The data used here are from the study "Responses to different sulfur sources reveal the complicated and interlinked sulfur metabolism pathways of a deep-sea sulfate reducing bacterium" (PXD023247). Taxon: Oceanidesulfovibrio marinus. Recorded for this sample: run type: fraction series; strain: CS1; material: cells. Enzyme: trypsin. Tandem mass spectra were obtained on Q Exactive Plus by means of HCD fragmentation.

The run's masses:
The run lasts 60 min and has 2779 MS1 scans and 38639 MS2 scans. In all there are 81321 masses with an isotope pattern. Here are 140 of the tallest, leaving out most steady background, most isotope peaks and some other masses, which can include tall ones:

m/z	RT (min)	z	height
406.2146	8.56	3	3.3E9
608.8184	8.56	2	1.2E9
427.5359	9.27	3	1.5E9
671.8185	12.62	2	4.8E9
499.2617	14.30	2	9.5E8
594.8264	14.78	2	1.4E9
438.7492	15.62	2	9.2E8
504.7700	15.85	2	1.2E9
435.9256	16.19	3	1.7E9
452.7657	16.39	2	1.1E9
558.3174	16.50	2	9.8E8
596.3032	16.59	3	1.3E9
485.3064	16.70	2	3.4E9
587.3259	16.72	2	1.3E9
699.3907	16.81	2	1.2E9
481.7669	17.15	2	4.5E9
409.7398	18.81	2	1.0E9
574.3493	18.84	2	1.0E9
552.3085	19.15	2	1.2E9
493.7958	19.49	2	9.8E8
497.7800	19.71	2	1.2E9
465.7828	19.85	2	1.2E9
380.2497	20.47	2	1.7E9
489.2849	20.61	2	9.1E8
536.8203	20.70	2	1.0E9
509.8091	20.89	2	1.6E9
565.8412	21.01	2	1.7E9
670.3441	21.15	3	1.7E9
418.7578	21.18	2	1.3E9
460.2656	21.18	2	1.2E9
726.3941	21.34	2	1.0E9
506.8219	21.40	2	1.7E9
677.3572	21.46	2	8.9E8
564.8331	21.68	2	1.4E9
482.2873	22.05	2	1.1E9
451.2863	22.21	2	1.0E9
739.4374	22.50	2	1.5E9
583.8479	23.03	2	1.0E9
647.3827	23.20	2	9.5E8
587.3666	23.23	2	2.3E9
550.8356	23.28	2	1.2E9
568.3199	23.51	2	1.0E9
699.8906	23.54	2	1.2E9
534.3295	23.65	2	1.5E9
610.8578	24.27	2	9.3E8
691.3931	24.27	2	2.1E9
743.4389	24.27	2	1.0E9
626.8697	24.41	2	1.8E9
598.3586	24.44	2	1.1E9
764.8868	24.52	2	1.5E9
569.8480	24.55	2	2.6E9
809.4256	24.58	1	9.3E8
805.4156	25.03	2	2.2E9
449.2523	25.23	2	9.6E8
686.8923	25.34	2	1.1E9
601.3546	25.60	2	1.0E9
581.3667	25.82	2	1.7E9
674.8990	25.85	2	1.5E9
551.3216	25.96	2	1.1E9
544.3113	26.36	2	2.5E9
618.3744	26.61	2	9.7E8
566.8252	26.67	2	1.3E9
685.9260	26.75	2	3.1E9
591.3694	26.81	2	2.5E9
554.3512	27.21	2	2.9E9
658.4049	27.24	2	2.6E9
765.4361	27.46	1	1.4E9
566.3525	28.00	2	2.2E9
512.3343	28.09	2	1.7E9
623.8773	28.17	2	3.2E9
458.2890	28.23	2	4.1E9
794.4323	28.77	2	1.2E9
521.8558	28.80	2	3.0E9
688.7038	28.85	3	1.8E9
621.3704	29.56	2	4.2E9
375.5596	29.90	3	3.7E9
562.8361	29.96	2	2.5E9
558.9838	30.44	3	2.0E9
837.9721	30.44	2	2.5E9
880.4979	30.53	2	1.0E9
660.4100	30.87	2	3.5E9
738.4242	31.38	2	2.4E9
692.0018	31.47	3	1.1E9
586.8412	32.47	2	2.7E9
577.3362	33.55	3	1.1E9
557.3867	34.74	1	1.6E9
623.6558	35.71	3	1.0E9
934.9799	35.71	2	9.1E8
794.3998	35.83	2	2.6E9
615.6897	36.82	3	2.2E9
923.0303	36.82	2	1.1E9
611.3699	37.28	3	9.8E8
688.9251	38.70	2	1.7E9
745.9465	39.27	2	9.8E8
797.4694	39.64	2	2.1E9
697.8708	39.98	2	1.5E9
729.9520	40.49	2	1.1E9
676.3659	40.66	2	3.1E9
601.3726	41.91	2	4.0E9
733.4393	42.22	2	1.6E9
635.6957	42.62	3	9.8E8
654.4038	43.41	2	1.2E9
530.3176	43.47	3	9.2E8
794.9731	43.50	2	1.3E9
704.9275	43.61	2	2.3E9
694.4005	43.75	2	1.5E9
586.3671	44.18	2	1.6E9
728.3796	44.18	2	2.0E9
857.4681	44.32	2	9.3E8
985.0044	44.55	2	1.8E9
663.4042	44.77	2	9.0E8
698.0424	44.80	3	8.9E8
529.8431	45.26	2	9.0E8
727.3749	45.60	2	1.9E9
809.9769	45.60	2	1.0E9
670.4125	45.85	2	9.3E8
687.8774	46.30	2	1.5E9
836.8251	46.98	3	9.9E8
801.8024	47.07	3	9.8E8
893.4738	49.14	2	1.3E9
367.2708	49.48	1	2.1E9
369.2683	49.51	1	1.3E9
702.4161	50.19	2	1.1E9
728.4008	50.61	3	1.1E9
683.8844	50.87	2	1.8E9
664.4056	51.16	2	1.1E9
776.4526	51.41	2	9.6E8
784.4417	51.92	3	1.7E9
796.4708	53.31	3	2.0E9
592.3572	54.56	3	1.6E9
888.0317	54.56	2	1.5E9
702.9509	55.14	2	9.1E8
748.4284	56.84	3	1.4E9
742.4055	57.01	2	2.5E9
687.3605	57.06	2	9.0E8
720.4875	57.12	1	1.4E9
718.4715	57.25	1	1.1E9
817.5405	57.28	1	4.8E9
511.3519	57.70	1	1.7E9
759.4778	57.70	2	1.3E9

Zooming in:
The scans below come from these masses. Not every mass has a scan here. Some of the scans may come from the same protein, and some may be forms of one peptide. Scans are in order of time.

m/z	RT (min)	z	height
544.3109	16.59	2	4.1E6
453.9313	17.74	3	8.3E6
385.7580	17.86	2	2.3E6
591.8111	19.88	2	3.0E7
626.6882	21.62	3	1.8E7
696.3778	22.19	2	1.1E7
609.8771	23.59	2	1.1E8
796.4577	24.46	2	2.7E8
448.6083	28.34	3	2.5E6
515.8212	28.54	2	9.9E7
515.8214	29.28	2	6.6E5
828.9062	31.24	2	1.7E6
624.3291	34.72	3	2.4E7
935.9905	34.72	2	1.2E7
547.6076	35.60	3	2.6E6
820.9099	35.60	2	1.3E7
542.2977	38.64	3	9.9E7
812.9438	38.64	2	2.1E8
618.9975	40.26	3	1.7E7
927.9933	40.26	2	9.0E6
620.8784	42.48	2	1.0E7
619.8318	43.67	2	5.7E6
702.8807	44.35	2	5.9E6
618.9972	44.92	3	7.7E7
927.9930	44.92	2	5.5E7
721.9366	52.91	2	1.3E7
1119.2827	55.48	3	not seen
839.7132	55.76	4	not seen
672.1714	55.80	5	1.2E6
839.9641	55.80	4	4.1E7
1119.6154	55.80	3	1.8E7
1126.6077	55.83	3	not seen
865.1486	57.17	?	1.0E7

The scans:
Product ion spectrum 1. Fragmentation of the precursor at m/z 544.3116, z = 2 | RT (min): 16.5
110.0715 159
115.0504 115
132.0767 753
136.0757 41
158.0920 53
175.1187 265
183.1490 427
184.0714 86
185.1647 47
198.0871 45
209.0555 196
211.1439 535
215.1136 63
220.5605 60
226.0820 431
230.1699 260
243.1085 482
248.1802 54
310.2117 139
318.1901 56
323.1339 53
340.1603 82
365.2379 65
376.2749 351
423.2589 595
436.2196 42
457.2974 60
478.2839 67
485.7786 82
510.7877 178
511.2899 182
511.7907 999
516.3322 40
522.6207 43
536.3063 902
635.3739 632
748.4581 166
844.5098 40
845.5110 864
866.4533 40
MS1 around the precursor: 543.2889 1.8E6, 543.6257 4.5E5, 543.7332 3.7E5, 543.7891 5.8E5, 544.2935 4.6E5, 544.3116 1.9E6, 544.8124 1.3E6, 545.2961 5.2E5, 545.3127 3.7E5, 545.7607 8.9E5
Fragment assignments: [(376.2749, "y1 +K[TMT6plex]"), (536.3063, "y2 +C[Carbamidomethyl]"), (635.3739, "y3 +V"), (748.4581, "y4 +L"), (845.5110, "y5 +P"), (423.2589, "y5²⁺"), (243.1085, "b2 +NQ"), (340.1603, "b3 +P"), (226.0820, "b2-NH3"), (323.1339, "b3-NH3"), (436.2196, "b4-NH3"), (215.1136, "a2"), (183.1490, "internal-PL-CO"), (211.1439, "internal-PL"), (310.2117, "internal-PLV"), (230.1699, "cleaved tag")]
ID: NQPLVC[Carbamidomethyl]K[TMT6plex]
Conf.: secure, 99%
Source protein: Transcriptional regulator (DQK91_08620, A0A6P1ZL39)

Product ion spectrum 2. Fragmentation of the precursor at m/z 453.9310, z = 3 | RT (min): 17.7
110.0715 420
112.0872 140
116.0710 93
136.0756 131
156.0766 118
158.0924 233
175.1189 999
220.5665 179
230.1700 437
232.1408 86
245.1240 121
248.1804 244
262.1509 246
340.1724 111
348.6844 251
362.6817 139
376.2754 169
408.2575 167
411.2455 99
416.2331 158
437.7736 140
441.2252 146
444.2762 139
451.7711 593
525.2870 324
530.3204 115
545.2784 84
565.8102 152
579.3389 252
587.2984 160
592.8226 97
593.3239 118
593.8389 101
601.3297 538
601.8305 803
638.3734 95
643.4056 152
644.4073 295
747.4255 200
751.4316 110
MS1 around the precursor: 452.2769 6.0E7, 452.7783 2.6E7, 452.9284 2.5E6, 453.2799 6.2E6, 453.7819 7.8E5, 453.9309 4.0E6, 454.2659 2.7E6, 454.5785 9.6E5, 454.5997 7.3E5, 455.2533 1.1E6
Fragment assignments: [(175.1189, "y1 +R"), (408.2575, "y4²⁺ +K[TMT6plex]PW"), (416.2331, "b2 +[TMT6plex]-GE"), (545.2784, "b3 +E"), (451.7711, "b4²⁺ +K[TMT6plex]"), (158.0924, "y1-NH3"), (441.2252, "y3-NH3"), (112.0872, "immonium R-NH3"), (230.1700, "cleaved tag")]
ID: [TMT6plex]-GEEK[TMT6plex]PWR
Conf.: probable, 95%
Source protein: Glycerol-3-phosphate acyltransferase (plsY, A0A6M4XDK9)

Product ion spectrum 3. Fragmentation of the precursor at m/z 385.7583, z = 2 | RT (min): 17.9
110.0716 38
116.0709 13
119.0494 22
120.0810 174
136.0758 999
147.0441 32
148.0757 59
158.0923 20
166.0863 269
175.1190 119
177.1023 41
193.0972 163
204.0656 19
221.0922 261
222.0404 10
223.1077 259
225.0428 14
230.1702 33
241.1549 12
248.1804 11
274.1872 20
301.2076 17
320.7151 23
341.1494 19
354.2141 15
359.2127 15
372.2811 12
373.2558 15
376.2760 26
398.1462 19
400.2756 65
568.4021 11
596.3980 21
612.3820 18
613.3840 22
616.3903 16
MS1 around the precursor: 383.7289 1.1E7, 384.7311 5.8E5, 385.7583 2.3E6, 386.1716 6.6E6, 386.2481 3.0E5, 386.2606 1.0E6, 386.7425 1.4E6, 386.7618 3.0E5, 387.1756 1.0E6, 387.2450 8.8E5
Fragment assignments: -
ID: no reliable match

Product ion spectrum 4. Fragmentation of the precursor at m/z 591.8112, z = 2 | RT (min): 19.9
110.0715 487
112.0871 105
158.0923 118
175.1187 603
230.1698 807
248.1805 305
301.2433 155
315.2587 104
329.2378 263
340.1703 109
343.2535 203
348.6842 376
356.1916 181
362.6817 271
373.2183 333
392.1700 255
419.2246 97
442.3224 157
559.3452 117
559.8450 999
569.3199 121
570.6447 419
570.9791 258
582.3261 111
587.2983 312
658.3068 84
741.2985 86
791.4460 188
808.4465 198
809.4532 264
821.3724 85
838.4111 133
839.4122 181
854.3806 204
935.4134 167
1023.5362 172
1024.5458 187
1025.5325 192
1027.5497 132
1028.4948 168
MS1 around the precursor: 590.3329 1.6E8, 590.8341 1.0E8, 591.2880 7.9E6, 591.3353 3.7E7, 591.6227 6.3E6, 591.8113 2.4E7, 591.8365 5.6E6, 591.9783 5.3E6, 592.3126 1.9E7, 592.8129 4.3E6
Fragment assignments: [(175.1187, "y1 +R"), (392.1700, "y3 +GC[Carbamidomethyl]"), (741.2985, "y6 +YGE"), (854.3806, "y7 +I"), (329.2378, "b1 +[TMT6plex]-V"), (442.3224, "b2 +I"), (791.4460, "b5 +YGE"), (158.0923, "y1-NH3"), (301.2433, "a1"), (112.0871, "immonium R-NH3"), (230.1698, "cleaved tag")]
ID: [TMT6plex]-VIYGEGC[Carbamidomethyl]R
Conf.: secure, 99%
Source protein: Site-specific DNA-methyltransferase (E8L03_10895, A0ABX6NIG6)

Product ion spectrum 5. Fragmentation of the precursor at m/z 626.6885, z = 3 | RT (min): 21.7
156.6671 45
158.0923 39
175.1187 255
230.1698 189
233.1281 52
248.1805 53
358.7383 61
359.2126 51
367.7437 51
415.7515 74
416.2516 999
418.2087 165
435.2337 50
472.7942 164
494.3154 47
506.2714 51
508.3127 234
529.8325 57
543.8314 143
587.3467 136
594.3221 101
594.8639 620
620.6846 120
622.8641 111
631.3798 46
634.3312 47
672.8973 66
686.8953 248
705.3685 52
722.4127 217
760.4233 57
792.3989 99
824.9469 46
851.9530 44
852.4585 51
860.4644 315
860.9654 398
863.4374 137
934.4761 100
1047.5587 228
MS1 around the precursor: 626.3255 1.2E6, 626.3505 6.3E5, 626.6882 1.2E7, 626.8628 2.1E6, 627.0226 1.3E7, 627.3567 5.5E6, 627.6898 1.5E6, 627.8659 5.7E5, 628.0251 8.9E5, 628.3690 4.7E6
Fragment assignments: [(175.1187, "y1 +R"), (435.2337, "y3 +PY"), (506.2714, "y4 +A"), (634.3312, "y5 +Q"), (705.3685, "y6 +A"), (792.3989, "y7 +S"), (863.4374, "y8 +A"), (934.4761, "y9 +A"), (1047.5587, "y10 +L"), (760.4233, "y12²⁺ +K[TMT6plex]D"), (359.2126, "b1 +[TMT6plex]-E"), (358.7383, "b2²⁺ +K[TMT6plex]"), (416.2516, "b3²⁺ +D"), (472.7942, "b4²⁺ +L"), (508.3127, "b5²⁺ +A"), (543.8314, "b6²⁺ +A"), (587.3467, "b7²⁺ +S"), (622.8641, "b8²⁺ +A"), (686.8953, "b9²⁺ +Q"), (722.4127, "b10²⁺ +A"), (158.0923, "y1-NH3"), (418.2087, "y3-NH3"), (620.6846, "precursor-H2O³⁺"), (230.1698, "cleaved tag")]
ID: [TMT6plex]-EK[TMT6plex]DLAASAQAPYR
Conf.: secure, 99%
Source protein: Site-specific DNA-methyltransferase (E8L03_10895, A0ABX6NIG6)

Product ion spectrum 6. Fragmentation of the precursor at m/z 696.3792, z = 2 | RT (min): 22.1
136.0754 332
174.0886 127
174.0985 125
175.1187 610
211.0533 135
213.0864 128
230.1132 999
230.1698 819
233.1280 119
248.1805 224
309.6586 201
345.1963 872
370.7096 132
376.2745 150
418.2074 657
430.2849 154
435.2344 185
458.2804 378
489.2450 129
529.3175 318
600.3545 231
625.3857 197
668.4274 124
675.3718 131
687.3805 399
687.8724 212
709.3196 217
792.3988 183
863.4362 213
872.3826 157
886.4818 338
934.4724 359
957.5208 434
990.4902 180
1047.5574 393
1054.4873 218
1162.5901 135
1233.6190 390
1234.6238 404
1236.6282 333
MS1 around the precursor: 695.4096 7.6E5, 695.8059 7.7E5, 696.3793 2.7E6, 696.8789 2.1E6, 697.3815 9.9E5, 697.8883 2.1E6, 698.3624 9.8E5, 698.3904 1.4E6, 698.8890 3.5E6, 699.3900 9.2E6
Compared with scan 5, the neutral mass is about 486.30 Da lighter. Shared peaks include that scan's y1, y3, y7, y8, y9 and y10.
Fragment assignments: [(175.1187, "y1 +R"), (435.2344, "y3 +PY"), (792.3988, "y7"), (863.4362, "y8 +A"), (934.4724, "y9 +A"), (1047.5574, "y10 +L"), (345.1963, "b1 +[TMT6plex]-D"), (458.2804, "b2 +L"), (529.3175, "b3 +A"), (600.3545, "b4 +A"), (687.3805, "b5 +S"), (886.4818, "b7 +AQ"), (957.5208, "b8 +A"), (418.2074, "y3-NH3"), (489.2450, "y4-NH3"), (430.2849, "a2"), (230.1132, "internal-AAS"), (136.0754, "immonium Y"), (230.1698, "cleaved tag")]
ID: [TMT6plex]-DLAASAQAPYR
Conf.: secure, 99%
Source protein: Site-specific DNA-methyltransferase (E8L03_10895, A0ABX6NIG6)

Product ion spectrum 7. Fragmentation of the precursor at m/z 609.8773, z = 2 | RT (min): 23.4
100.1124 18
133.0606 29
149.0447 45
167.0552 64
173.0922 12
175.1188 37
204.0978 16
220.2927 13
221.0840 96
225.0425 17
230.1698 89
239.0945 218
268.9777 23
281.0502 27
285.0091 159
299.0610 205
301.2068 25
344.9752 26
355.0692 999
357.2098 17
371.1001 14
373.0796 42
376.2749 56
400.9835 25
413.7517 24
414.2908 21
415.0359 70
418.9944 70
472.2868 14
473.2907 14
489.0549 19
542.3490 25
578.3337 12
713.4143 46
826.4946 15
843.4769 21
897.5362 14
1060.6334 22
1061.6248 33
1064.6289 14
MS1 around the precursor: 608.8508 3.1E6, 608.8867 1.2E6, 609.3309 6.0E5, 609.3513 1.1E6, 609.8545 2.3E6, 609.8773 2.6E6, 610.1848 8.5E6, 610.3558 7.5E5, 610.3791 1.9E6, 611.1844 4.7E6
Fragment assignments: [(376.2749, "y1 +K[TMT6plex]"), (578.3337, "y3 +SD"), (301.2068, "b1 +[TMT6plex]-A"), (414.2908, "b2 +L"), (542.3490, "b3 +Q"), (843.4769, "b6 +VSD"), (473.2907, "y2-H2O"), (230.1698, "cleaved tag")]
ID: [TMT6plex]-ALQVSDK[TMT6plex]
Conf.: probable, 90%
Source protein: Peroxiredoxin (DQK91_00535, A0A6P1ZPG7)

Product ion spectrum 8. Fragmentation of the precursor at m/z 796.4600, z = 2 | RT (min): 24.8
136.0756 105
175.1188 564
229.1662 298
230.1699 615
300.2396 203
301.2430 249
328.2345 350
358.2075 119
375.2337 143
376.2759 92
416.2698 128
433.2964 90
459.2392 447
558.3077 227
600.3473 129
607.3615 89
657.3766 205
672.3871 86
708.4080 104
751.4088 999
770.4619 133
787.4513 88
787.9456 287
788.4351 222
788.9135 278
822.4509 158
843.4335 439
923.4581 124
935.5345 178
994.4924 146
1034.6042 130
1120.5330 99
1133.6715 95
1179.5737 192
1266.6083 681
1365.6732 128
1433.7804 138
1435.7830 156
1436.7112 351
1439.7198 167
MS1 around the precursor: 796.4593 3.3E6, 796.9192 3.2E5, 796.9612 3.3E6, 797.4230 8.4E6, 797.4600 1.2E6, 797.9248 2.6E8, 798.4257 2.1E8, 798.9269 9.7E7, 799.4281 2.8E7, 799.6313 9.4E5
Fragment assignments: [(376.2759, "y1 +K[TMT6plex]"), (433.2964, "y2 +G"), (607.3615, "y4 +SS"), (708.4080, "y5 +T"), (822.4509, "y6 +N"), (935.5345, "y7 +L"), (1034.6042, "y8 +V"), (1133.6715, "y9 +V"), (459.2392, "b2 +[TMT6plex]-ND"), (558.3077, "b3 +V"), (657.3766, "b4 +V"), (770.4619, "b5 +L"), (416.2698, "y2-NH3"), (787.4513, "precursor-H2O²⁺"), (787.9456, "precursor-NH3²⁺"), (230.1699, "cleaved tag")]
ID: [TMT6plex]-NDVVLNTSSGK[TMT6plex]
Conf.: secure, 99%
Source protein: Thiamine thiazole synthase (thi4, A0A6P1ZGD2)

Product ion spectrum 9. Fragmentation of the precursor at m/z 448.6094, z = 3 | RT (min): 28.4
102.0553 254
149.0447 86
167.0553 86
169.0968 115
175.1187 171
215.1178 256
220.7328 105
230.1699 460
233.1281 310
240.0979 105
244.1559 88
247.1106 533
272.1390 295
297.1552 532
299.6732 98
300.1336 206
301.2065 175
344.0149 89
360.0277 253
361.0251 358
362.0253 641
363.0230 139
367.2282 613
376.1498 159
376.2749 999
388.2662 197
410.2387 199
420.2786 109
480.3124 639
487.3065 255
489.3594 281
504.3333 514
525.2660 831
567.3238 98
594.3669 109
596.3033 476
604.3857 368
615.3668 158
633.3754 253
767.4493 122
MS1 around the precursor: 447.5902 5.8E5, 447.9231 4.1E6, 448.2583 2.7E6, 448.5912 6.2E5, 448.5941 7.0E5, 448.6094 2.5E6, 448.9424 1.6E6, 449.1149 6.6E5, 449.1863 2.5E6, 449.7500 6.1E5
Fragment assignments: [(376.2749, "y1 +K[TMT6plex]"), (489.3594, "y2 +I"), (604.3857, "y3 +D"), (767.4493, "y4 +Y"), (367.2282, "b1 +[TMT6plex]-H"), (480.3124, "b2 +I"), (376.1498, "internal-PYD"), (230.1699, "cleaved tag")]
ID: [TMT6plex]-HIPYDIK[TMT6plex]
Conf.: secure, 99%
Source protein: Site-specific DNA-methyltransferase (E8L03_10895, A0ABX6NIG6)

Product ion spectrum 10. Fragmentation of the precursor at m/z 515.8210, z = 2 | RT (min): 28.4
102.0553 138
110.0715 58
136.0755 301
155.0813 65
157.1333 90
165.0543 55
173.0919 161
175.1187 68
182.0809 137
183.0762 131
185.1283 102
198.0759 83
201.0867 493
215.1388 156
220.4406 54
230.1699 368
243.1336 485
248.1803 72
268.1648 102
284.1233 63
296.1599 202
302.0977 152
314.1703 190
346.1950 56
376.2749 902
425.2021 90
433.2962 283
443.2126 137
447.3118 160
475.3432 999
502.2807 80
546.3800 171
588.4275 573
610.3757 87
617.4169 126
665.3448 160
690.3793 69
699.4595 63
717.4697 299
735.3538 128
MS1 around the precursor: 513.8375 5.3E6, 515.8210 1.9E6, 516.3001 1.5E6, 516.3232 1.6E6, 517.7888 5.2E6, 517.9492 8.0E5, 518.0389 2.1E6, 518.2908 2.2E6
Fragment assignments: [(376.2749, "y1 +K[TMT6plex]"), (475.3432, "y2 +V"), (588.4275, "y3 +I"), (717.4697, "y4 +E"), (201.0867, "b2 +EA"), (314.1703, "b3 +L"), (443.2126, "b4 +E"), (699.4595, "y4-H2O"), (183.0762, "b2-H2O"), (296.1599, "b3-H2O"), (425.2021, "b4-H2O"), (102.0553, "a1"), (173.0919, "a2"), (157.1333, "internal-AL-CO"), (185.1283, "internal-AL"), (215.1388, "internal-LE-CO"), (243.1336, "internal-LE"), (230.1699, "cleaved tag")]
ID: EALEIVK[TMT6plex]
Conf.: secure, 99%
Source protein: Transcriptional regulator (DQK91_08620, A0A6P1ZL39)

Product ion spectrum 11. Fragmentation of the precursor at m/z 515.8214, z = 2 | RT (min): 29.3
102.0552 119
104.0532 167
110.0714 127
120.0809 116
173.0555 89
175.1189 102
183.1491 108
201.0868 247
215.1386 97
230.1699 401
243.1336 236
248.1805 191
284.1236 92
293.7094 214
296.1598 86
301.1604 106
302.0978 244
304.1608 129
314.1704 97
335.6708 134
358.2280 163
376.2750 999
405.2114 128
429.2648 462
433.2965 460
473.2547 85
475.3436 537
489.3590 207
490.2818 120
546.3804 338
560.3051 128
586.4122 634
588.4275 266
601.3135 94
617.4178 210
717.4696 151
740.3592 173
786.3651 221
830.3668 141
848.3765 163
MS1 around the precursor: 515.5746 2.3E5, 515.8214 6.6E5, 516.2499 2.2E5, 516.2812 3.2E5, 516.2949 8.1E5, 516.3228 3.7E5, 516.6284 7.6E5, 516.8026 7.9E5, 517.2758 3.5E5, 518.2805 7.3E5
Same precursor as scan 10. The peaks in common include scan 10's b2, b3, y1, y2, y3 and y4.
Fragment assignments: [(376.2750, "y1 +K[TMT6plex]"), (475.3436, "y2 +V"), (588.4275, "y3 +I"), (717.4696, "y4 +E"), (201.0868, "b2 +EA"), (314.1704, "b3 +L"), (296.1598, "b3-H2O"), (102.0552, "a1"), (230.1699, "cleaved tag")]
ID: EALEIVK[TMT6plex]
Conf.: secure, 98%
Source protein: Transcriptional regulator (DQK91_08620, A0A6P1ZL39)

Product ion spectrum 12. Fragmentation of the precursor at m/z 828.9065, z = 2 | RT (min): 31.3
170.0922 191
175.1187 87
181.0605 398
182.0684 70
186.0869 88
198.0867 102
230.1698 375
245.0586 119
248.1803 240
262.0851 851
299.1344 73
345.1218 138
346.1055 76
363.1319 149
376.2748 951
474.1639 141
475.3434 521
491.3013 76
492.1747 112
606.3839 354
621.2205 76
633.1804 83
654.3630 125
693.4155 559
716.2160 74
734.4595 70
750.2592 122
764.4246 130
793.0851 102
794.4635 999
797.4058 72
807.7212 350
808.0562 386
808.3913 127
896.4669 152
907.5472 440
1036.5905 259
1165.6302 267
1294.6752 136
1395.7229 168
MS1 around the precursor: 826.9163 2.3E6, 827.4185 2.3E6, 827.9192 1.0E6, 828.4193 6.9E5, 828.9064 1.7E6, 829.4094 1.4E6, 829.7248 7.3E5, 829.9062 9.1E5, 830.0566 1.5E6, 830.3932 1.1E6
Fragment assignments: [(376.2748, "y1 +K[TMT6plex]"), (475.3434, "y2 +V"), (606.3839, "y3 +M"), (693.4155, "y4 +S"), (794.4635, "y5 +T"), (907.5472, "y6 +I"), (1036.5905, "y7 +E"), (1165.6302, "y8 +E"), (1294.6752, "y9 +E"), (1395.7229, "y10 +T"), (262.0851, "b2 +NM[Oxidation]"), (363.1319, "b3 +T"), (492.1747, "b4 +E"), (621.2205, "b5 +E"), (750.2592, "b6 +E"), (198.0867, "b2-CH4SO"), (245.0586, "b2-NH3"), (299.1344, "b3-CH4SO"), (345.1218, "b3-H2O"), (346.1055, "b3-NH3"), (474.1639, "b4-H2O"), (230.1698, "cleaved tag")]
ID: NM[Oxidation]TEEEITSMVK[TMT6plex]
Conf.: secure, 99%
Source protein: Transcriptional regulator (DQK91_08620, A0A6P1ZL39)

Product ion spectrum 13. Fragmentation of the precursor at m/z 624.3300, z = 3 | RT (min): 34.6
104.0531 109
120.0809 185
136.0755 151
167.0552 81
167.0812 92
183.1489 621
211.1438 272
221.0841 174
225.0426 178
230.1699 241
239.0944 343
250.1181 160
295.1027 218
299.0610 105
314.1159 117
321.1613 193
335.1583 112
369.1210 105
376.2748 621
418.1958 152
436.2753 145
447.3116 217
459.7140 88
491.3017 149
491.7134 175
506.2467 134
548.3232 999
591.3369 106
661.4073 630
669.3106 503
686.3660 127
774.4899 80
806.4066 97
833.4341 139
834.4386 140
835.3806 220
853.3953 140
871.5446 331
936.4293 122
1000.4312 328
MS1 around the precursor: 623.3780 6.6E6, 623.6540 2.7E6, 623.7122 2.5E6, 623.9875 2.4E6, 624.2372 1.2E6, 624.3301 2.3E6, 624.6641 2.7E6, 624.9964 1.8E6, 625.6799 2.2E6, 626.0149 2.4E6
Fragment assignments: [(376.2748, "y1 +K[TMT6plex]"), (491.3017, "y2 +D"), (548.3232, "y3 +G"), (661.4073, "y4 +L"), (774.4899, "y5 +L"), (871.5446, "y6 +P"), (436.2753, "y6²⁺"), (506.2467, "b2 +[TMT6plex]-M[Oxidation]E"), (669.3106, "b3 +Y"), (853.3953, "b5 +PS"), (1000.4312, "b6 +M[Oxidation]"), (835.3806, "b5-H2O"), (936.4293, "b6-CH4SO"), (183.1489, "internal-PL-CO"), (211.1438, "internal-PL"), (104.0531, "immonium M"), (136.0755, "immonium Y"), (230.1699, "cleaved tag")]
ID: [TMT6plex]-M[Oxidation]EYPSM[Oxidation]PLLGDK[TMT6plex]
Conf.: secure, 99%
Source protein: Peroxiredoxin (DQK91_00535, A0A6P1ZPG7)

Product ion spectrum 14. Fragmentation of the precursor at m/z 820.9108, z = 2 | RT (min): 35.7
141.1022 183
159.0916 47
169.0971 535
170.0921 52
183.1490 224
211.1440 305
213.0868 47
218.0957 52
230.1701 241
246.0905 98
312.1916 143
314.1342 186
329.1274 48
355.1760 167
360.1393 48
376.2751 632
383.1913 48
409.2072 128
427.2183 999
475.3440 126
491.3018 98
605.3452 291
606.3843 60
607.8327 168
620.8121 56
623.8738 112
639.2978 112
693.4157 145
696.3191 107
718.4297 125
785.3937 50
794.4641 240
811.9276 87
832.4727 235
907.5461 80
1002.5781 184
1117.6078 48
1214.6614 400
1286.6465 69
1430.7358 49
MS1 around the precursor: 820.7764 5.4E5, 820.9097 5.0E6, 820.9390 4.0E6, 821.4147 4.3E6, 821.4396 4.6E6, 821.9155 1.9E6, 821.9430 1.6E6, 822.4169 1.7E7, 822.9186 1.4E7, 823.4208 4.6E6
Against scan 12, the neutral mass is about 15.99 Da lighter. The peaks in common include scan 12's y1, y2, y3, y4, y5 and y6. Moved by the same mass: that scan's b2 to 246.0905.
Fragment assignments: [(376.2751, "y1 +K[TMT6plex]"), (475.3440, "y2 +V"), (606.3843, "y3 +M"), (693.4157, "y4 +S"), (794.4641, "y5 +T"), (907.5461, "y6 +I"), (246.0905, "b2 +NM"), (329.1274, "b3-H2O"), (218.0957, "a2"), (360.1393, "internal-TEE"), (230.1701, "cleaved tag")]
ID: NMTEEEITSMVK[TMT6plex]
Conf.: secure, 99%
Source protein: Transcriptional regulator (DQK91_08620, A0A6P1ZL39)

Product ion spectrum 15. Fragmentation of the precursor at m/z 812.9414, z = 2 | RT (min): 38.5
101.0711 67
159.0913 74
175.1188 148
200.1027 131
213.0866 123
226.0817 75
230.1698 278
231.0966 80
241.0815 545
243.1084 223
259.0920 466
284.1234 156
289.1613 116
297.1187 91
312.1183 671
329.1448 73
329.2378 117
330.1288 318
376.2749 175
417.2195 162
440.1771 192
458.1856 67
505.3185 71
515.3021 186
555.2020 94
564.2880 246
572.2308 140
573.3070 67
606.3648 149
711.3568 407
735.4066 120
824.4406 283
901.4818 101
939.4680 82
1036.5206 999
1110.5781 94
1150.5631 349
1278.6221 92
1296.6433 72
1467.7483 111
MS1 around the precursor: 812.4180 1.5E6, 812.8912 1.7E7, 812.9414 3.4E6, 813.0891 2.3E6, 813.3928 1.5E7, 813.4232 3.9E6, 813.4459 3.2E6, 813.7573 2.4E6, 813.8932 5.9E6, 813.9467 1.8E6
Fragment assignments: [(376.2749, "y1 +K[TMT6plex]"), (1110.5781, "y7"), (1296.6433, "y9 +AD"), (329.2378, "b1 +[TMT6plex]-V"), (515.3021, "b3 +AD"), (1278.6221, "y9-H2O"), (230.1698, "cleaved tag")]
ID: [TMT6plex]-VADFEALNC[Carbamidomethyl]K[TMT6plex]
Conf.: probable, 90%
Source protein: Peroxiredoxin (DQK91_00535, A0A6P1ZPG7)

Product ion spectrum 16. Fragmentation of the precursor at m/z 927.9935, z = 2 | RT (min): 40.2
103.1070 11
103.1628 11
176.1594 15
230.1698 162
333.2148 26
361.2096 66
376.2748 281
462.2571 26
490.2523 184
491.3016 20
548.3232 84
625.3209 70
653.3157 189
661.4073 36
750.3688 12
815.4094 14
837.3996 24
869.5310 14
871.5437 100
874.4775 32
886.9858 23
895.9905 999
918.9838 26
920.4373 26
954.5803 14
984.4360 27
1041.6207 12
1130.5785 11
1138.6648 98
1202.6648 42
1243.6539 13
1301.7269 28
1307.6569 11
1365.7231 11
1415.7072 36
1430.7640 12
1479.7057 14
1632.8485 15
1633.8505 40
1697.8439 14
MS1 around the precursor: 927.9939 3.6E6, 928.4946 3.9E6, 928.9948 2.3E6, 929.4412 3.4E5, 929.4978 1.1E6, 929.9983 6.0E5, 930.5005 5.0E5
Relative to scan 13, this peptide measures about 16.00 Da lighter. Shared peaks include that scan's y1, y2, y3, y4 and y6. Shifted by that mass: that scan's b2 to 490.2523, b3 to 653.3157, b5 to 837.3996, b6 to 984.4360.
Fragment assignments: [(376.2748, "y1 +K[TMT6plex]"), (491.3016, "y2 +D"), (548.3232, "y3 +G"), (661.4073, "y4 +L"), (871.5437, "y6 +PL"), (1202.6648, "y9 +PSM[Oxidation]"), (1365.7231, "y10 +Y"), (361.2096, "b1 +[TMT6plex]-M"), (490.2523, "b2 +E"), (653.3157, "b3 +Y"), (750.3688, "b4 +P"), (837.3996, "b5 +S"), (984.4360, "b6 +M[Oxidation]"), (1307.6569, "b9 +PLL"), (1479.7057, "b11 +GD"), (954.5803, "y7-CH4SO"), (1138.6648, "y9-CH4SO"), (1301.7269, "y10-CH4SO"), (1430.7640, "y11-CH4SO"), (920.4373, "b6-CH4SO"), (1130.5785, "b8-CH4SO"), (1243.6539, "b9-CH4SO"), (1415.7072, "b11-CH4SO"), (333.2148, "a1"), (462.2571, "a2"), (625.3209, "a3"), (895.9905, "precursor-CH4SO²⁺"), (918.9838, "precursor-H2O²⁺"), (230.1698, "cleaved tag")]
ID: [TMT6plex]-MEYPSM[Oxidation]PLLGDK[TMT6plex]
Conf.: secure, 99%
Source protein: Peroxiredoxin (DQK91_00535, A0A6P1ZPG7)

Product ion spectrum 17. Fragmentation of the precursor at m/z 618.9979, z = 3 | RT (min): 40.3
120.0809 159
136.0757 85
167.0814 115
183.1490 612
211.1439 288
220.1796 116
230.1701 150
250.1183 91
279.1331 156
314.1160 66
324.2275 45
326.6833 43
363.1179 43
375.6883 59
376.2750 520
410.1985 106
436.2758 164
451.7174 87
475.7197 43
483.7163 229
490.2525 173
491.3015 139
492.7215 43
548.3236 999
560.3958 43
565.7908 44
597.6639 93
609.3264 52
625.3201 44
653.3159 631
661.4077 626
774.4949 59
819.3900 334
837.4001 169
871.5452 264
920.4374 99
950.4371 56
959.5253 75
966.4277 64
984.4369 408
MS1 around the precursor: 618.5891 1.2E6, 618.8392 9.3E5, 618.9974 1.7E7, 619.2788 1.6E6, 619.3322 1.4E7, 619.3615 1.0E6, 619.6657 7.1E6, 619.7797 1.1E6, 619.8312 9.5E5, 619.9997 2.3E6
The same neutral mass as scan 16, at another charge and at about the same time. Shared peaks include scan 16's b3, b5, b6, y1, y2, y3, y4 and y6.
Fragment assignments: [(376.2750, "y1 +K[TMT6plex]"), (491.3015, "y2 +D"), (548.3236, "y3 +G"), (661.4077, "y4 +L"), (774.4949, "y5 +L"), (871.5452, "y6 +P"), (436.2758, "y6²⁺"), (490.2525, "b2 +[TMT6plex]-ME"), (653.3159, "b3 +Y"), (837.4001, "b5 +PS"), (984.4369, "b6 +M[Oxidation]"), (819.3900, "b5-H2O"), (920.4374, "b6-CH4SO"), (966.4277, "b6-H2O"), (625.3201, "a3"), (597.6639, "precursor-CH4SO³⁺"), (183.1490, "internal-PL-CO"), (211.1439, "internal-PL"), (324.2275, "internal-PLL"), (136.0757, "immonium Y"), (230.1701, "cleaved tag")]
ID: [TMT6plex]-MEYPSM[Oxidation]PLLGDK[TMT6plex]
Conf.: secure, 99%
Source protein: Peroxiredoxin (DQK91_00535, A0A6P1ZPG7)

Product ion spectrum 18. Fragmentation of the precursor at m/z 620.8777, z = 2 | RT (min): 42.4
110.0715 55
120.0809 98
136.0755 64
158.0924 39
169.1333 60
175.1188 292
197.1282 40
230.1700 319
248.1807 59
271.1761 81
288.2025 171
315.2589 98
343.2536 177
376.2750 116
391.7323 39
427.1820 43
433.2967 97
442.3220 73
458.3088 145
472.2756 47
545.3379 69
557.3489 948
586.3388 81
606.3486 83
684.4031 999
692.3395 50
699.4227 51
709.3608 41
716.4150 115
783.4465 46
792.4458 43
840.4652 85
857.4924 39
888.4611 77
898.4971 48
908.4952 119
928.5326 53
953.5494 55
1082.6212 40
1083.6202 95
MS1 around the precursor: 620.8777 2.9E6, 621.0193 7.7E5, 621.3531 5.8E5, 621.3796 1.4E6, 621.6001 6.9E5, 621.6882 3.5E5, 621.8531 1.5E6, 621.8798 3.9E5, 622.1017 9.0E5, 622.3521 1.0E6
Fragment assignments: [(175.1188, "y1 +R"), (288.2025, "y2 +L"), (458.3088, "y4 +GI"), (684.4031, "y6 +PE"), (898.4971, "y8 +VD"), (343.2536, "b1 +[TMT6plex]-I"), (442.3220, "b2 +V"), (557.3489, "b3 +D"), (783.4465, "b5 +PE"), (840.4652, "b6 +G"), (953.5494, "b7 +I"), (158.0924, "y1-NH3"), (271.1761, "y2-NH3"), (315.2589, "a1"), (230.1700, "cleaved tag")]
ID: [TMT6plex]-IVDPEGILR
Conf.: secure, 99%
Source protein: Peroxiredoxin (DQK91_00535, A0A6P1ZPG7)

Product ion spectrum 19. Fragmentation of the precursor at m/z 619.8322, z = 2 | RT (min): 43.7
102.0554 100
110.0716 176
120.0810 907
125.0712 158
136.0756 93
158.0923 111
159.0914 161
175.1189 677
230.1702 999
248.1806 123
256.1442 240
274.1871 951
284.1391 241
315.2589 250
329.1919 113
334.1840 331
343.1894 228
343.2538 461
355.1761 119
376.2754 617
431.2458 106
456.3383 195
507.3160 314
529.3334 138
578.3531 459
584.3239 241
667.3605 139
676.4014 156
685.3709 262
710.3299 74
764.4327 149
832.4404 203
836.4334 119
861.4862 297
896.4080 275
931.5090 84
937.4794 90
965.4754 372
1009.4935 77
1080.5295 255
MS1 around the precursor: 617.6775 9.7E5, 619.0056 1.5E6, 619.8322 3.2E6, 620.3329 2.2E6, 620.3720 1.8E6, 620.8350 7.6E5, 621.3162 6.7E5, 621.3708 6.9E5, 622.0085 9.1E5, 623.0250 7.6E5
Fragment assignments: [(175.1189, "y1 +R"), (274.1871, "y2 +V"), (710.3299, "y5 +FC[Carbamidomethyl]E"), (896.4080, "y6 +W"), (343.2538, "b1 +[TMT6plex]-I"), (529.3334, "b2 +W"), (676.4014, "b3 +F"), (836.4334, "b4 +C[Carbamidomethyl]"), (965.4754, "b5 +E"), (158.0923, "y1-NH3"), (315.2589, "a1"), (937.4794, "a5"), (102.0554, "immonium E"), (120.0810, "immonium F"), (159.0914, "immonium W"), (230.1702, "cleaved tag")]
ID: [TMT6plex]-IWFC[Carbamidomethyl]EVR
Conf.: secure, 99%
Source protein: Site-specific DNA-methyltransferase (E8L03_10895, A0ABX6NIG6)

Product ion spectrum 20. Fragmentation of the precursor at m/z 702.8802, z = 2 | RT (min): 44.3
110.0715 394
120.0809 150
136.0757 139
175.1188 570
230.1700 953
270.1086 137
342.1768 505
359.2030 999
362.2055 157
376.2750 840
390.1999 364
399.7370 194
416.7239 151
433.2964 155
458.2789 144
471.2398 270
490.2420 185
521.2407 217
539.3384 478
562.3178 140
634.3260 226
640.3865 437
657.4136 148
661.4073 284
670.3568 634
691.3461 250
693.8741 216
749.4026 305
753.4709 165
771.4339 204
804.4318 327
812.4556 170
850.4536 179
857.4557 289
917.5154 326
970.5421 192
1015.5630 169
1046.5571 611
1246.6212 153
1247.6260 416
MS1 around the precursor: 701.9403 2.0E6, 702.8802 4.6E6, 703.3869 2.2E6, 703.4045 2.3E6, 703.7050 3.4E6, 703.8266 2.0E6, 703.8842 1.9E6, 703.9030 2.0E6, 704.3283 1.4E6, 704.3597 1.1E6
Fragment assignments: [(175.1188, "y1 +R"), (359.2030, "y3 +PS"), (771.4339, "y7"), (1015.5630, "y9 +ML"), (390.1999, "b1 +[TMT6plex]-C[Carbamidomethyl]"), (521.2407, "b2 +M"), (634.3260, "b3 +L"), (691.3461, "b4 +G"), (804.4318, "b5 +L"), (917.5154, "b6 +L"), (1046.5571, "b7 +E"), (342.1768, "y3-NH3"), (362.2055, "a1"), (693.8741, "precursor-H2O²⁺"), (230.1700, "cleaved tag")]
ID: [TMT6plex]-C[Carbamidomethyl]MLGLLEPSR
Conf.: secure, 99%
Source protein: Metal ABC transporter ATP-binding protein (DQK91_17455, A0A6P1ZFS0)
Looks chimeric with: [TMT6plex]-YADGLTM[Oxidation]ADTAITYK[TMT6plex] (3+), giving y1 376.2750, y2 539.3384, y3 640.3865, b5 749.4026, y4 753.4709, b6 850.4536

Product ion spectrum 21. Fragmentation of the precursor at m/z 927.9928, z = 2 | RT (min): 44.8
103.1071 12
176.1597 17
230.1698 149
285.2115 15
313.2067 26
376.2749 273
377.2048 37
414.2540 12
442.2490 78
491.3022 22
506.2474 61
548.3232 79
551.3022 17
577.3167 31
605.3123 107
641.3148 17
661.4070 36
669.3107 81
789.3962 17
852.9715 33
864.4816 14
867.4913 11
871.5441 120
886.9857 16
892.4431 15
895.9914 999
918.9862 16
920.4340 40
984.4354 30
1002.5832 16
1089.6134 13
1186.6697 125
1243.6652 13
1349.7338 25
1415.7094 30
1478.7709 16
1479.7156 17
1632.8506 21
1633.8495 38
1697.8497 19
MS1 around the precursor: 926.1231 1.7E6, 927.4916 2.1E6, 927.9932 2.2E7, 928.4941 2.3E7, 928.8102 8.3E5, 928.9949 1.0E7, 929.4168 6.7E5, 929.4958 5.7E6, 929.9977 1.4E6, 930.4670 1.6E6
The same neutral mass as scan 17, at another charge, but 5 min later. A modification may sit on another residue here, which would move the fragments between the two sites. Shared peaks include that scan's b6, y1, y2, y3, y4 and y6.
Fragment assignments: [(376.2749, "y1 +K[TMT6plex]"), (491.3022, "y2 +D"), (548.3232, "y3 +G"), (661.4070, "y4 +L"), (871.5441, "y6 +PL"), (1002.5832, "y7 +M"), (1089.6134, "y8 +S"), (1186.6697, "y9 +P"), (1349.7338, "y10 +Y"), (1478.7709, "y11 +E"), (377.2048, "b1 +[TMT6plex]-M[Oxidation]"), (506.2474, "b2 +E"), (669.3107, "b3 +Y"), (984.4354, "b6 +PSM"), (1479.7156, "b11"), (442.2490, "b2-CH4SO"), (605.3123, "b3-CH4SO"), (789.3962, "b5-CH4SO"), (920.4340, "b6-CH4SO"), (1243.6652, "b9-CH4SO"), (1415.7094, "b11-CH4SO"), (641.3148, "a3"), (895.9914, "precursor-CH4SO²⁺"), (918.9862, "precursor-H2O²⁺"), (230.1698, "cleaved tag")]
ID: [TMT6plex]-M[Oxidation]EYPSMPLLGDK[TMT6plex]
Conf.: secure, 99%
Source protein: Peroxiredoxin (DQK91_00535, A0A6P1ZPG7)

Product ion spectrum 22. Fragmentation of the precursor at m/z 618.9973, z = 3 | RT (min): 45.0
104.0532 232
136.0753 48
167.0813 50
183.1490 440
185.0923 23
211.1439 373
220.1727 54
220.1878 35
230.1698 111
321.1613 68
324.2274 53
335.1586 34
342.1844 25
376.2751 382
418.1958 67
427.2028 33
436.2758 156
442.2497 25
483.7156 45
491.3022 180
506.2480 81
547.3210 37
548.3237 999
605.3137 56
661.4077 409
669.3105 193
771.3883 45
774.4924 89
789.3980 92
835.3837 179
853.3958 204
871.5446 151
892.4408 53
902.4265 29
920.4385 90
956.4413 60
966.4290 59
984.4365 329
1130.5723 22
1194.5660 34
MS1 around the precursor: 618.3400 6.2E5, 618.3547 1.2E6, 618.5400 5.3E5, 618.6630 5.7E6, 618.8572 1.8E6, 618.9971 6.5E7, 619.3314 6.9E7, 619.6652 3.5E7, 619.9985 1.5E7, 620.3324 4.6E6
Same neutral mass as scan 21, in a different charge state and at about the same time. Recurring here: that scan's b2, b3, b6, y1, y2, y3, y4 and y6.
Fragment assignments: [(376.2751, "y1 +K[TMT6plex]"), (491.3022, "y2 +D"), (548.3237, "y3 +G"), (661.4077, "y4 +L"), (774.4924, "y5 +L"), (871.5446, "y6 +P"), (436.2758, "y6²⁺"), (506.2480, "b2 +[TMT6plex]-M[Oxidation]E"), (669.3105, "b3 +Y"), (853.3958, "b5 +PS"), (984.4365, "b6 +M"), (1194.5660, "b8 +PL"), (442.2497, "b2-CH4SO"), (605.3137, "b3-CH4SO"), (789.3980, "b5-CH4SO"), (835.3837, "b5-H2O"), (920.4385, "b6-CH4SO"), (966.4290, "b6-H2O"), (1130.5723, "b8-CH4SO"), (956.4413, "a6"), (167.0813, "internal-PS-H2O"), (183.1490, "internal-PL-CO"), (185.0923, "internal-PS"), (211.1439, "internal-PL"), (324.2274, "internal-PLL"), (342.1844, "internal-MPL"), (104.0532, "immonium M"), (136.0753, "immonium Y"), (230.1698, "cleaved tag")]
ID: [TMT6plex]-M[Oxidation]EYPSMPLLGDK[TMT6plex]
Conf.: secure, 99%
Source protein: Peroxiredoxin (DQK91_00535, A0A6P1ZPG7)

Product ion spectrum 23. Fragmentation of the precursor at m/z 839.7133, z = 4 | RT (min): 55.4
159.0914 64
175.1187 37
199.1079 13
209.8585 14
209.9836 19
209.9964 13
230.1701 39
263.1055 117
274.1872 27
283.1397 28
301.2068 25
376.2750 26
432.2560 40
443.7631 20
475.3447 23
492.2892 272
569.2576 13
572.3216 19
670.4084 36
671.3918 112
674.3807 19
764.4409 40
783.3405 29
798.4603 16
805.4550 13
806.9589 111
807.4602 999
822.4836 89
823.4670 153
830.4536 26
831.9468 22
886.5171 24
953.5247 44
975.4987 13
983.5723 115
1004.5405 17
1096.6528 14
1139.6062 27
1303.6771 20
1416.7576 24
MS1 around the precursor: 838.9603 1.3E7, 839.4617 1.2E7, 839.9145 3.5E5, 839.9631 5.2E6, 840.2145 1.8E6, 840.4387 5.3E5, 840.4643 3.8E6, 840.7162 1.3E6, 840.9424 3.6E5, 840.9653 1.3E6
Fragment assignments: [(376.2750, "y1 +K[TMT6plex]"), (475.3447, "y2 +V"), (886.5171, "y6"), (443.7631, "y6²⁺"), (983.5723, "y7 +P"), (492.2892, "y7²⁺"), (1096.6528, "y8 +I"), (670.4084, "b5"), (283.1397, "internal-PAN"), (569.2576, "internal-PDNEL"), (159.0914, "immonium W"), (230.1701, "cleaved tag")]
ID: [TMT6plex]-NGVAVPANWPDNELIGNGVIIPPAQDVK[TMT6plex]
Conf.: uncertain, 60%
Not ruled out: another sequence or form [uncertain, 40%]
Source protein: Peroxiredoxin (DQK91_00535, A0A6P1ZPG7), if the peptide is right

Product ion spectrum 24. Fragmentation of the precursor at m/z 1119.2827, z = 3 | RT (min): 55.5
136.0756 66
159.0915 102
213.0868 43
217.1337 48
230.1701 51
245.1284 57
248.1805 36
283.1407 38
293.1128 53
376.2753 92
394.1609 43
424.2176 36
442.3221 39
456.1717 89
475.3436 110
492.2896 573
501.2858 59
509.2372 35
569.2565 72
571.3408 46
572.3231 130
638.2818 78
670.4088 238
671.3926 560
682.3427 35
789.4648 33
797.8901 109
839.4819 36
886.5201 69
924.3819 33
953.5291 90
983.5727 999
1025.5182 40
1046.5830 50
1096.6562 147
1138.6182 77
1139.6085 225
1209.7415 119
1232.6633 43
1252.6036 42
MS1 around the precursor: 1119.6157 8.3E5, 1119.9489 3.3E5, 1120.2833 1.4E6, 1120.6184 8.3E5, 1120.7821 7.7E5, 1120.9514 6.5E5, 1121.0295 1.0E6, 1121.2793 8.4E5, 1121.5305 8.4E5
Fragment assignments: [(376.2753, "y1 +K[TMT6plex]"), (475.3436, "y2 +V"), (789.4648, "y5 +AQD"), (886.5201, "y6 +P"), (983.5727, "y7 +P"), (492.2896, "y7²⁺"), (1096.6562, "y8 +I"), (1209.7415, "y9 +I"), (571.3408, "b4"), (670.4088, "b5 +V"), (1138.6182, "b9"), (213.0868, "internal-PD"), (283.1407, "internal-PAN"), (456.1717, "internal-PDNE"), (509.2372, "internal-PPAQD"), (569.2565, "internal-PDNEL"), (682.3427, "internal-PDNELI"), (159.0915, "immonium W"), (230.1701, "cleaved tag")]
ID: [TMT6plex]-NGVAVPANWPDNELIGNGVIIPPAQDVK[TMT6plex]
Conf.: probable, 90%
Source protein: Peroxiredoxin (DQK91_00535, A0A6P1ZPG7)

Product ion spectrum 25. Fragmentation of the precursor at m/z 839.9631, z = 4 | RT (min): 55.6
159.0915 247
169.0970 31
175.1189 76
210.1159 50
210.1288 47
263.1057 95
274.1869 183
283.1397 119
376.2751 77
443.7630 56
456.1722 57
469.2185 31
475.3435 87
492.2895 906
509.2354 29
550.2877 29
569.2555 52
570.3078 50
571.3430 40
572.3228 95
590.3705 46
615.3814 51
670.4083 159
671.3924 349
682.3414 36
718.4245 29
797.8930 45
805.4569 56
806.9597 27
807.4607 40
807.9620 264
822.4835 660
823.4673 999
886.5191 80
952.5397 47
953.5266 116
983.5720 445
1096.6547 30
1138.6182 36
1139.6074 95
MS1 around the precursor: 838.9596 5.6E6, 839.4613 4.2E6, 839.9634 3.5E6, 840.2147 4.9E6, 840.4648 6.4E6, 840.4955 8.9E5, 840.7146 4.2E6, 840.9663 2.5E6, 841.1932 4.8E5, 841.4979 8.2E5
Relative to scan 24, this peptide measures about 1.00 Da heavier. Recurring here: that scan's y1, y2, y6, y7, y7²⁺ and y8. Shifted by that mass: that scan's b5 to 671.3924, b9 to 1139.6074.
Fragment assignments: [(376.2751, "y1 +K[TMT6plex]"), (475.3435, "y2 +V"), (590.3705, "y3 +D"), (718.4245, "y4 +Q"), (886.5191, "y6 +PA"), (443.7630, "y6²⁺"), (983.5720, "y7 +P"), (492.2895, "y7²⁺"), (1096.6547, "y8 +I"), (572.3228, "b4"), (671.3924, "b5 +V"), (953.5266, "b8 +PAN"), (1139.6074, "b9 +W"), (169.0970, "internal-PA"), (283.1397, "internal-PAN"), (456.1722, "internal-PDNE"), (469.2185, "internal-PANW"), (509.2354, "internal-PPAQD"), (569.2555, "internal-PDNEL"), (682.3414, "internal-PDNELI"), (159.0915, "immonium W")]
ID: [TMT6plex]-N[Deamidated]GVAVPANWPDNELIGNGVIIPPAQDVK[TMT6plex]
Conf.: favoured, 70%
Not ruled out: [TMT6plex]-NGVAVPAN[Deamidated]WPDNELIGNGVIIPPAQDVK[TMT6plex] [outside chance, 10%]; another sequence or form [outside chance, 20%]
Source protein: Peroxiredoxin (DQK91_00535, A0A6P1ZPG7), if the peptide is right

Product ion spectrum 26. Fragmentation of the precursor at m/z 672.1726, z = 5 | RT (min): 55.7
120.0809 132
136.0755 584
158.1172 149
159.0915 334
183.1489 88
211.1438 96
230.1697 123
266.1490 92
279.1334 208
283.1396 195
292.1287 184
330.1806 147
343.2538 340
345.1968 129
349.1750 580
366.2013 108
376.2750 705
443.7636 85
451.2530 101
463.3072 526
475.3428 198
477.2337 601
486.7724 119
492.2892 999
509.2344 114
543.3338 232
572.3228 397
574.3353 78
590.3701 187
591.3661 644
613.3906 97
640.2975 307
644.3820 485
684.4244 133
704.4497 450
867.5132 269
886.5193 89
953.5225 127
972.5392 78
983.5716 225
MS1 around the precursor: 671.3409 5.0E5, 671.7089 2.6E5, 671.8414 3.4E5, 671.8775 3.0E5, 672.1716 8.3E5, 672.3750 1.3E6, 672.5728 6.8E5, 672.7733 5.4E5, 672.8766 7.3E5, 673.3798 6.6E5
Compared with scan 24, the neutral mass is about 1.00 Da heavier. Shared peaks include that scan's y1, y2, y6, y7 and y7²⁺.
Fragment assignments: [(376.2750, "y1 +K[TMT6plex]"), (475.3428, "y2 +V"), (590.3701, "y3 +D"), (886.5193, "y6 +PAQ"), (443.7636, "y6²⁺"), (983.5716, "y7 +P"), (492.2892, "y7²⁺"), (345.1968, "b1 +[TMT6plex]-N[Deamidated]"), (572.3228, "b4 +GVA"), (953.5225, "b8"), (266.1490, "internal-PPA"), (283.1396, "internal-PAN"), (509.2344, "internal-PPAQD"), (159.0915, "immonium W"), (230.1697, "cleaved tag")]
ID: [TMT6plex]-N[Deamidated]GVAVPANWPDNELIGNGVIIPPAQDVK[TMT6plex]
Conf.: probable, 90%
Source protein: Peroxiredoxin (DQK91_00535, A0A6P1ZPG7)

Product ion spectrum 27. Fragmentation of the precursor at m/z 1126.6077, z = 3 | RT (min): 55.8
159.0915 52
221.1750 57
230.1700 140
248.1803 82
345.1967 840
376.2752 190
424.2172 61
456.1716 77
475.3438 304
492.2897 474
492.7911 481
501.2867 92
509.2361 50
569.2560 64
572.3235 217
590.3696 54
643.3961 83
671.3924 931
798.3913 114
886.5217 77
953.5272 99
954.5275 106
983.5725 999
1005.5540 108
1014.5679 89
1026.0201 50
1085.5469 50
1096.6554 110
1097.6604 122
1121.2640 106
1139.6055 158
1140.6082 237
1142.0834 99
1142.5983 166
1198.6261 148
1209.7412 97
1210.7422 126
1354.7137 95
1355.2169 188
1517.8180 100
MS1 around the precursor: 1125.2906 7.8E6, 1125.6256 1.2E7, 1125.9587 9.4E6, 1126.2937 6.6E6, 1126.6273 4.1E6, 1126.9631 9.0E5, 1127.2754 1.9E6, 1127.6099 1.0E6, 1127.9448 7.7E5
Fragment assignments: [(376.2752, "y1 +K[TMT6plex]"), (475.3438, "y2 +V"), (590.3696, "y3 +D"), (886.5217, "y6 +PAQ"), (983.5725, "y7 +P"), (492.2897, "y7²⁺"), (1096.6554, "y8 +I"), (1209.7412, "y9 +I"), (1014.5679, "y17²⁺"), (1354.7137, "y23²⁺"), (1517.8180, "y27²⁺"), (1005.5540, "y17-H2O²⁺"), (509.2361, "internal-PPAQD"), (159.0915, "immonium W"), (230.1700, "cleaved tag"), (492.7911, "y7²⁺ 13C"), (1097.6604, "y8 13C"), (1210.7422, "y9 13C"), (1355.2169, "y23²⁺ 13C")]
ID: [TMT6plex]-NGVAVPANWPDNELIGNGVIIPPAQDVK[TMT6plex] with a sodium ion in place of a proton (+21.982 Da) (unlocalised)
Conf.: uncertain, 40%
Not ruled out: another sequence or form [uncertain, 60%]
Source protein: Peroxiredoxin (DQK91_00535, A0A6P1ZPG7), if the peptide is right

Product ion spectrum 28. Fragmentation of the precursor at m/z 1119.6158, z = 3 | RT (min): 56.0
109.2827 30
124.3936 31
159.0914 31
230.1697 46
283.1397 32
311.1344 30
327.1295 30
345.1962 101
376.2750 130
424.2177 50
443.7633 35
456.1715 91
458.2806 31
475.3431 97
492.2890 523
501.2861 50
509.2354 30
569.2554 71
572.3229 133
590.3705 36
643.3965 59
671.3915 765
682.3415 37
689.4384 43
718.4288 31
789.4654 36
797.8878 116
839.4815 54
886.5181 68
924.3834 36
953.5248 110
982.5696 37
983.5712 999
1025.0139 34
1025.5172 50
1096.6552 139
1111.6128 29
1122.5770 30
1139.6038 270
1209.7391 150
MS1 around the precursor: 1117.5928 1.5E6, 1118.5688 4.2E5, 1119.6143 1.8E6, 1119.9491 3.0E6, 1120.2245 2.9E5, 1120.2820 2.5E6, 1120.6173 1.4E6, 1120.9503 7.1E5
The same neutral mass as scan 26, at another charge and at about the same time. Shared peaks include scan 26's b8, y1, y2, y3, y6, y6²⁺, y7 and y7²⁺.
Fragment assignments: [(376.2750, "y1 +K[TMT6plex]"), (475.3431, "y2 +V"), (590.3705, "y3 +D"), (718.4288, "y4 +Q"), (789.4654, "y5 +A"), (886.5181, "y6 +P"), (443.7633, "y6²⁺"), (983.5712, "y7 +P"), (492.2890, "y7²⁺"), (1096.6552, "y8 +I"), (1209.7391, "y9 +I"), (345.1962, "b1 +[TMT6plex]-N[Deamidated]"), (501.2861, "b3 +GV"), (572.3229, "b4 +A"), (671.3915, "b5 +V"), (839.4815, "b7 +PA"), (953.5248, "b8 +N"), (1139.6038, "b9 +W"), (1122.5770, "b9-NH3"), (643.3965, "a5"), (1111.6128, "a9"), (283.1397, "internal-PAN"), (327.1295, "internal-PDN"), (456.1715, "internal-PDNE"), (509.2354, "internal-PPAQD"), (569.2554, "internal-PDNEL"), (682.3415, "internal-PDNELI"), (159.0914, "immonium W"), (230.1697, "cleaved tag")]
ID: [TMT6plex]-N[Deamidated]GVAVPANWPDNELIGNGVIIPPAQDVK[TMT6plex]
Conf.: secure, 99%
Source protein: Peroxiredoxin (DQK91_00535, A0A6P1ZPG7)

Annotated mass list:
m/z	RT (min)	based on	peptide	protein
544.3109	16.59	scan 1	NQPLVC[Carbamidomethyl]K[TMT6plex]	Transcriptional regulator (A0A6P1ZL39)
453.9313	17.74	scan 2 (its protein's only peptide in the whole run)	[TMT6plex]-GEEK[TMT6plex]PWR	plsY (rests on one peptide)
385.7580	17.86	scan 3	unassigned	-
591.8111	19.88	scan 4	[TMT6plex]-VIYGEGC[Carbamidomethyl]R	Site-specific DNA-methyltransferase (A0ABX6NIG6)
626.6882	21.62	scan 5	[TMT6plex]-EK[TMT6plex]DLAASAQAPYR	Site-specific DNA-methyltransferase (A0ABX6NIG6)
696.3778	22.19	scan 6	[TMT6plex]-DLAASAQAPYR	Site-specific DNA-methyltransferase (A0ABX6NIG6)
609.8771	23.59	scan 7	[TMT6plex]-ALQVSDK[TMT6plex]	Peroxiredoxin (A0A6P1ZPG7)
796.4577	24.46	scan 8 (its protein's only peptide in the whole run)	[TMT6plex]-NDVVLNTSSGK[TMT6plex]	thi4 (rests on one peptide)
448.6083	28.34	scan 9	[TMT6plex]-HIPYDIK[TMT6plex]	Site-specific DNA-methyltransferase (A0ABX6NIG6)
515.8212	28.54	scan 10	EALEIVK[TMT6plex]	Transcriptional regulator (A0A6P1ZL39)
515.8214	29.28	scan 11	EALEIVK[TMT6plex]	Transcriptional regulator (A0A6P1ZL39)
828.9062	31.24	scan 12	NM[Oxidation]TEEEITSMVK[TMT6plex]	Transcriptional regulator (A0A6P1ZL39)
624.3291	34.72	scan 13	[TMT6plex]-M[Oxidation]EYPSM[Oxidation]PLLGDK[TMT6plex]	Peroxiredoxin (A0A6P1ZPG7)
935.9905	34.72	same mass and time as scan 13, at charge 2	[TMT6plex]-M[Oxidation]EYPSM[Oxidation]PLLGDK[TMT6plex]	Peroxiredoxin (A0A6P1ZPG7)
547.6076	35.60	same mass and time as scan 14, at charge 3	NMTEEEITSMVK[TMT6plex]	Transcriptional regulator (A0A6P1ZL39)
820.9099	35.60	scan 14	NMTEEEITSMVK[TMT6plex]	Transcriptional regulator (A0A6P1ZL39)
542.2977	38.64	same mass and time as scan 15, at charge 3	[TMT6plex]-VADFEALNC[Carbamidomethyl]K[TMT6plex]	Peroxiredoxin (A0A6P1ZPG7)
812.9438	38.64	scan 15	[TMT6plex]-VADFEALNC[Carbamidomethyl]K[TMT6plex]	Peroxiredoxin (A0A6P1ZPG7)
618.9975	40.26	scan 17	[TMT6plex]-MEYPSM[Oxidation]PLLGDK[TMT6plex]	Peroxiredoxin (A0A6P1ZPG7)
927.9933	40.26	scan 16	[TMT6plex]-MEYPSM[Oxidation]PLLGDK[TMT6plex]	Peroxiredoxin (A0A6P1ZPG7)
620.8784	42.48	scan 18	[TMT6plex]-IVDPEGILR	Peroxiredoxin (A0A6P1ZPG7)
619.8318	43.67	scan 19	[TMT6plex]-IWFC[Carbamidomethyl]EVR	Site-specific DNA-methyltransferase (A0ABX6NIG6)
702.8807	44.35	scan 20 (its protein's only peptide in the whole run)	[TMT6plex]-C[Carbamidomethyl]MLGLLEPSR	Metal ABC transporter ATP-binding protein (A0A6P1ZFS0) (rests on one peptide)
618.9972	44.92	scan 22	[TMT6plex]-M[Oxidation]EYPSMPLLGDK[TMT6plex]	Peroxiredoxin (A0A6P1ZPG7)
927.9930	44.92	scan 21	[TMT6plex]-M[Oxidation]EYPSMPLLGDK[TMT6plex]	Peroxiredoxin (A0A6P1ZPG7)
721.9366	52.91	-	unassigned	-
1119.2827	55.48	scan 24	[TMT6plex]-NGVAVPANWPDNELIGNGVIIPPAQDVK[TMT6plex]	Peroxiredoxin (A0A6P1ZPG7)
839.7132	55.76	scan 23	[TMT6plex]-NGVAVPANWPDNELIGNGVIIPPAQDVK[TMT6plex] (uncertain)	Peroxiredoxin (A0A6P1ZPG7), if the peptide is right
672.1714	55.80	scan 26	[TMT6plex]-N[Deamidated]GVAVPANWPDNELIGNGVIIPPAQDVK[TMT6plex]	Peroxiredoxin (A0A6P1ZPG7)
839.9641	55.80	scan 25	[TMT6plex]-N[Deamidated]GVAVPANWPDNELIGNGVIIPPAQDVK[TMT6plex] (uncertain)	Peroxiredoxin (A0A6P1ZPG7), if the peptide is right
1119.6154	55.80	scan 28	[TMT6plex]-N[Deamidated]GVAVPANWPDNELIGNGVIIPPAQDVK[TMT6plex]	Peroxiredoxin (A0A6P1ZPG7)
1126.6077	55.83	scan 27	[TMT6plex]-NGVAVPANWPDNELIGNGVIIPPAQDVK[TMT6plex] with a sodium ion in place of a proton (+21.982 Da) (unlocalised) (only a guess)	Peroxiredoxin (A0A6P1ZPG7), if the peptide is right
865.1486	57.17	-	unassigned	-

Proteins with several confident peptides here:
- Scans 1, 10, 11, 12 and 14: 3 peptides of Transcriptional regulator (DQK91_08620, A0A6P1ZL39). These scans cover residues 7-13, 20-31 and 101-107 of its 129 residues.
- Scans 4, 5, 6, 9 and 19: 5 peptides of Site-specific DNA-methyltransferase (E8L03_10895, A0ABX6NIG6). These scans cover residues 10-22, 446-452, 507-514 and 529-535 of its 537 residues.
- Scans 7, 13, 15, 16, 17, 18, 21, 22, 24, 26 and 28: 5 peptides of Peroxiredoxin (DQK91_00535, A0A6P1ZPG7). These scans cover residues 1-12, 60-69, 129-137 and 159-193 of its 216 residues. Scans 23, 25 and 27 may belong here too.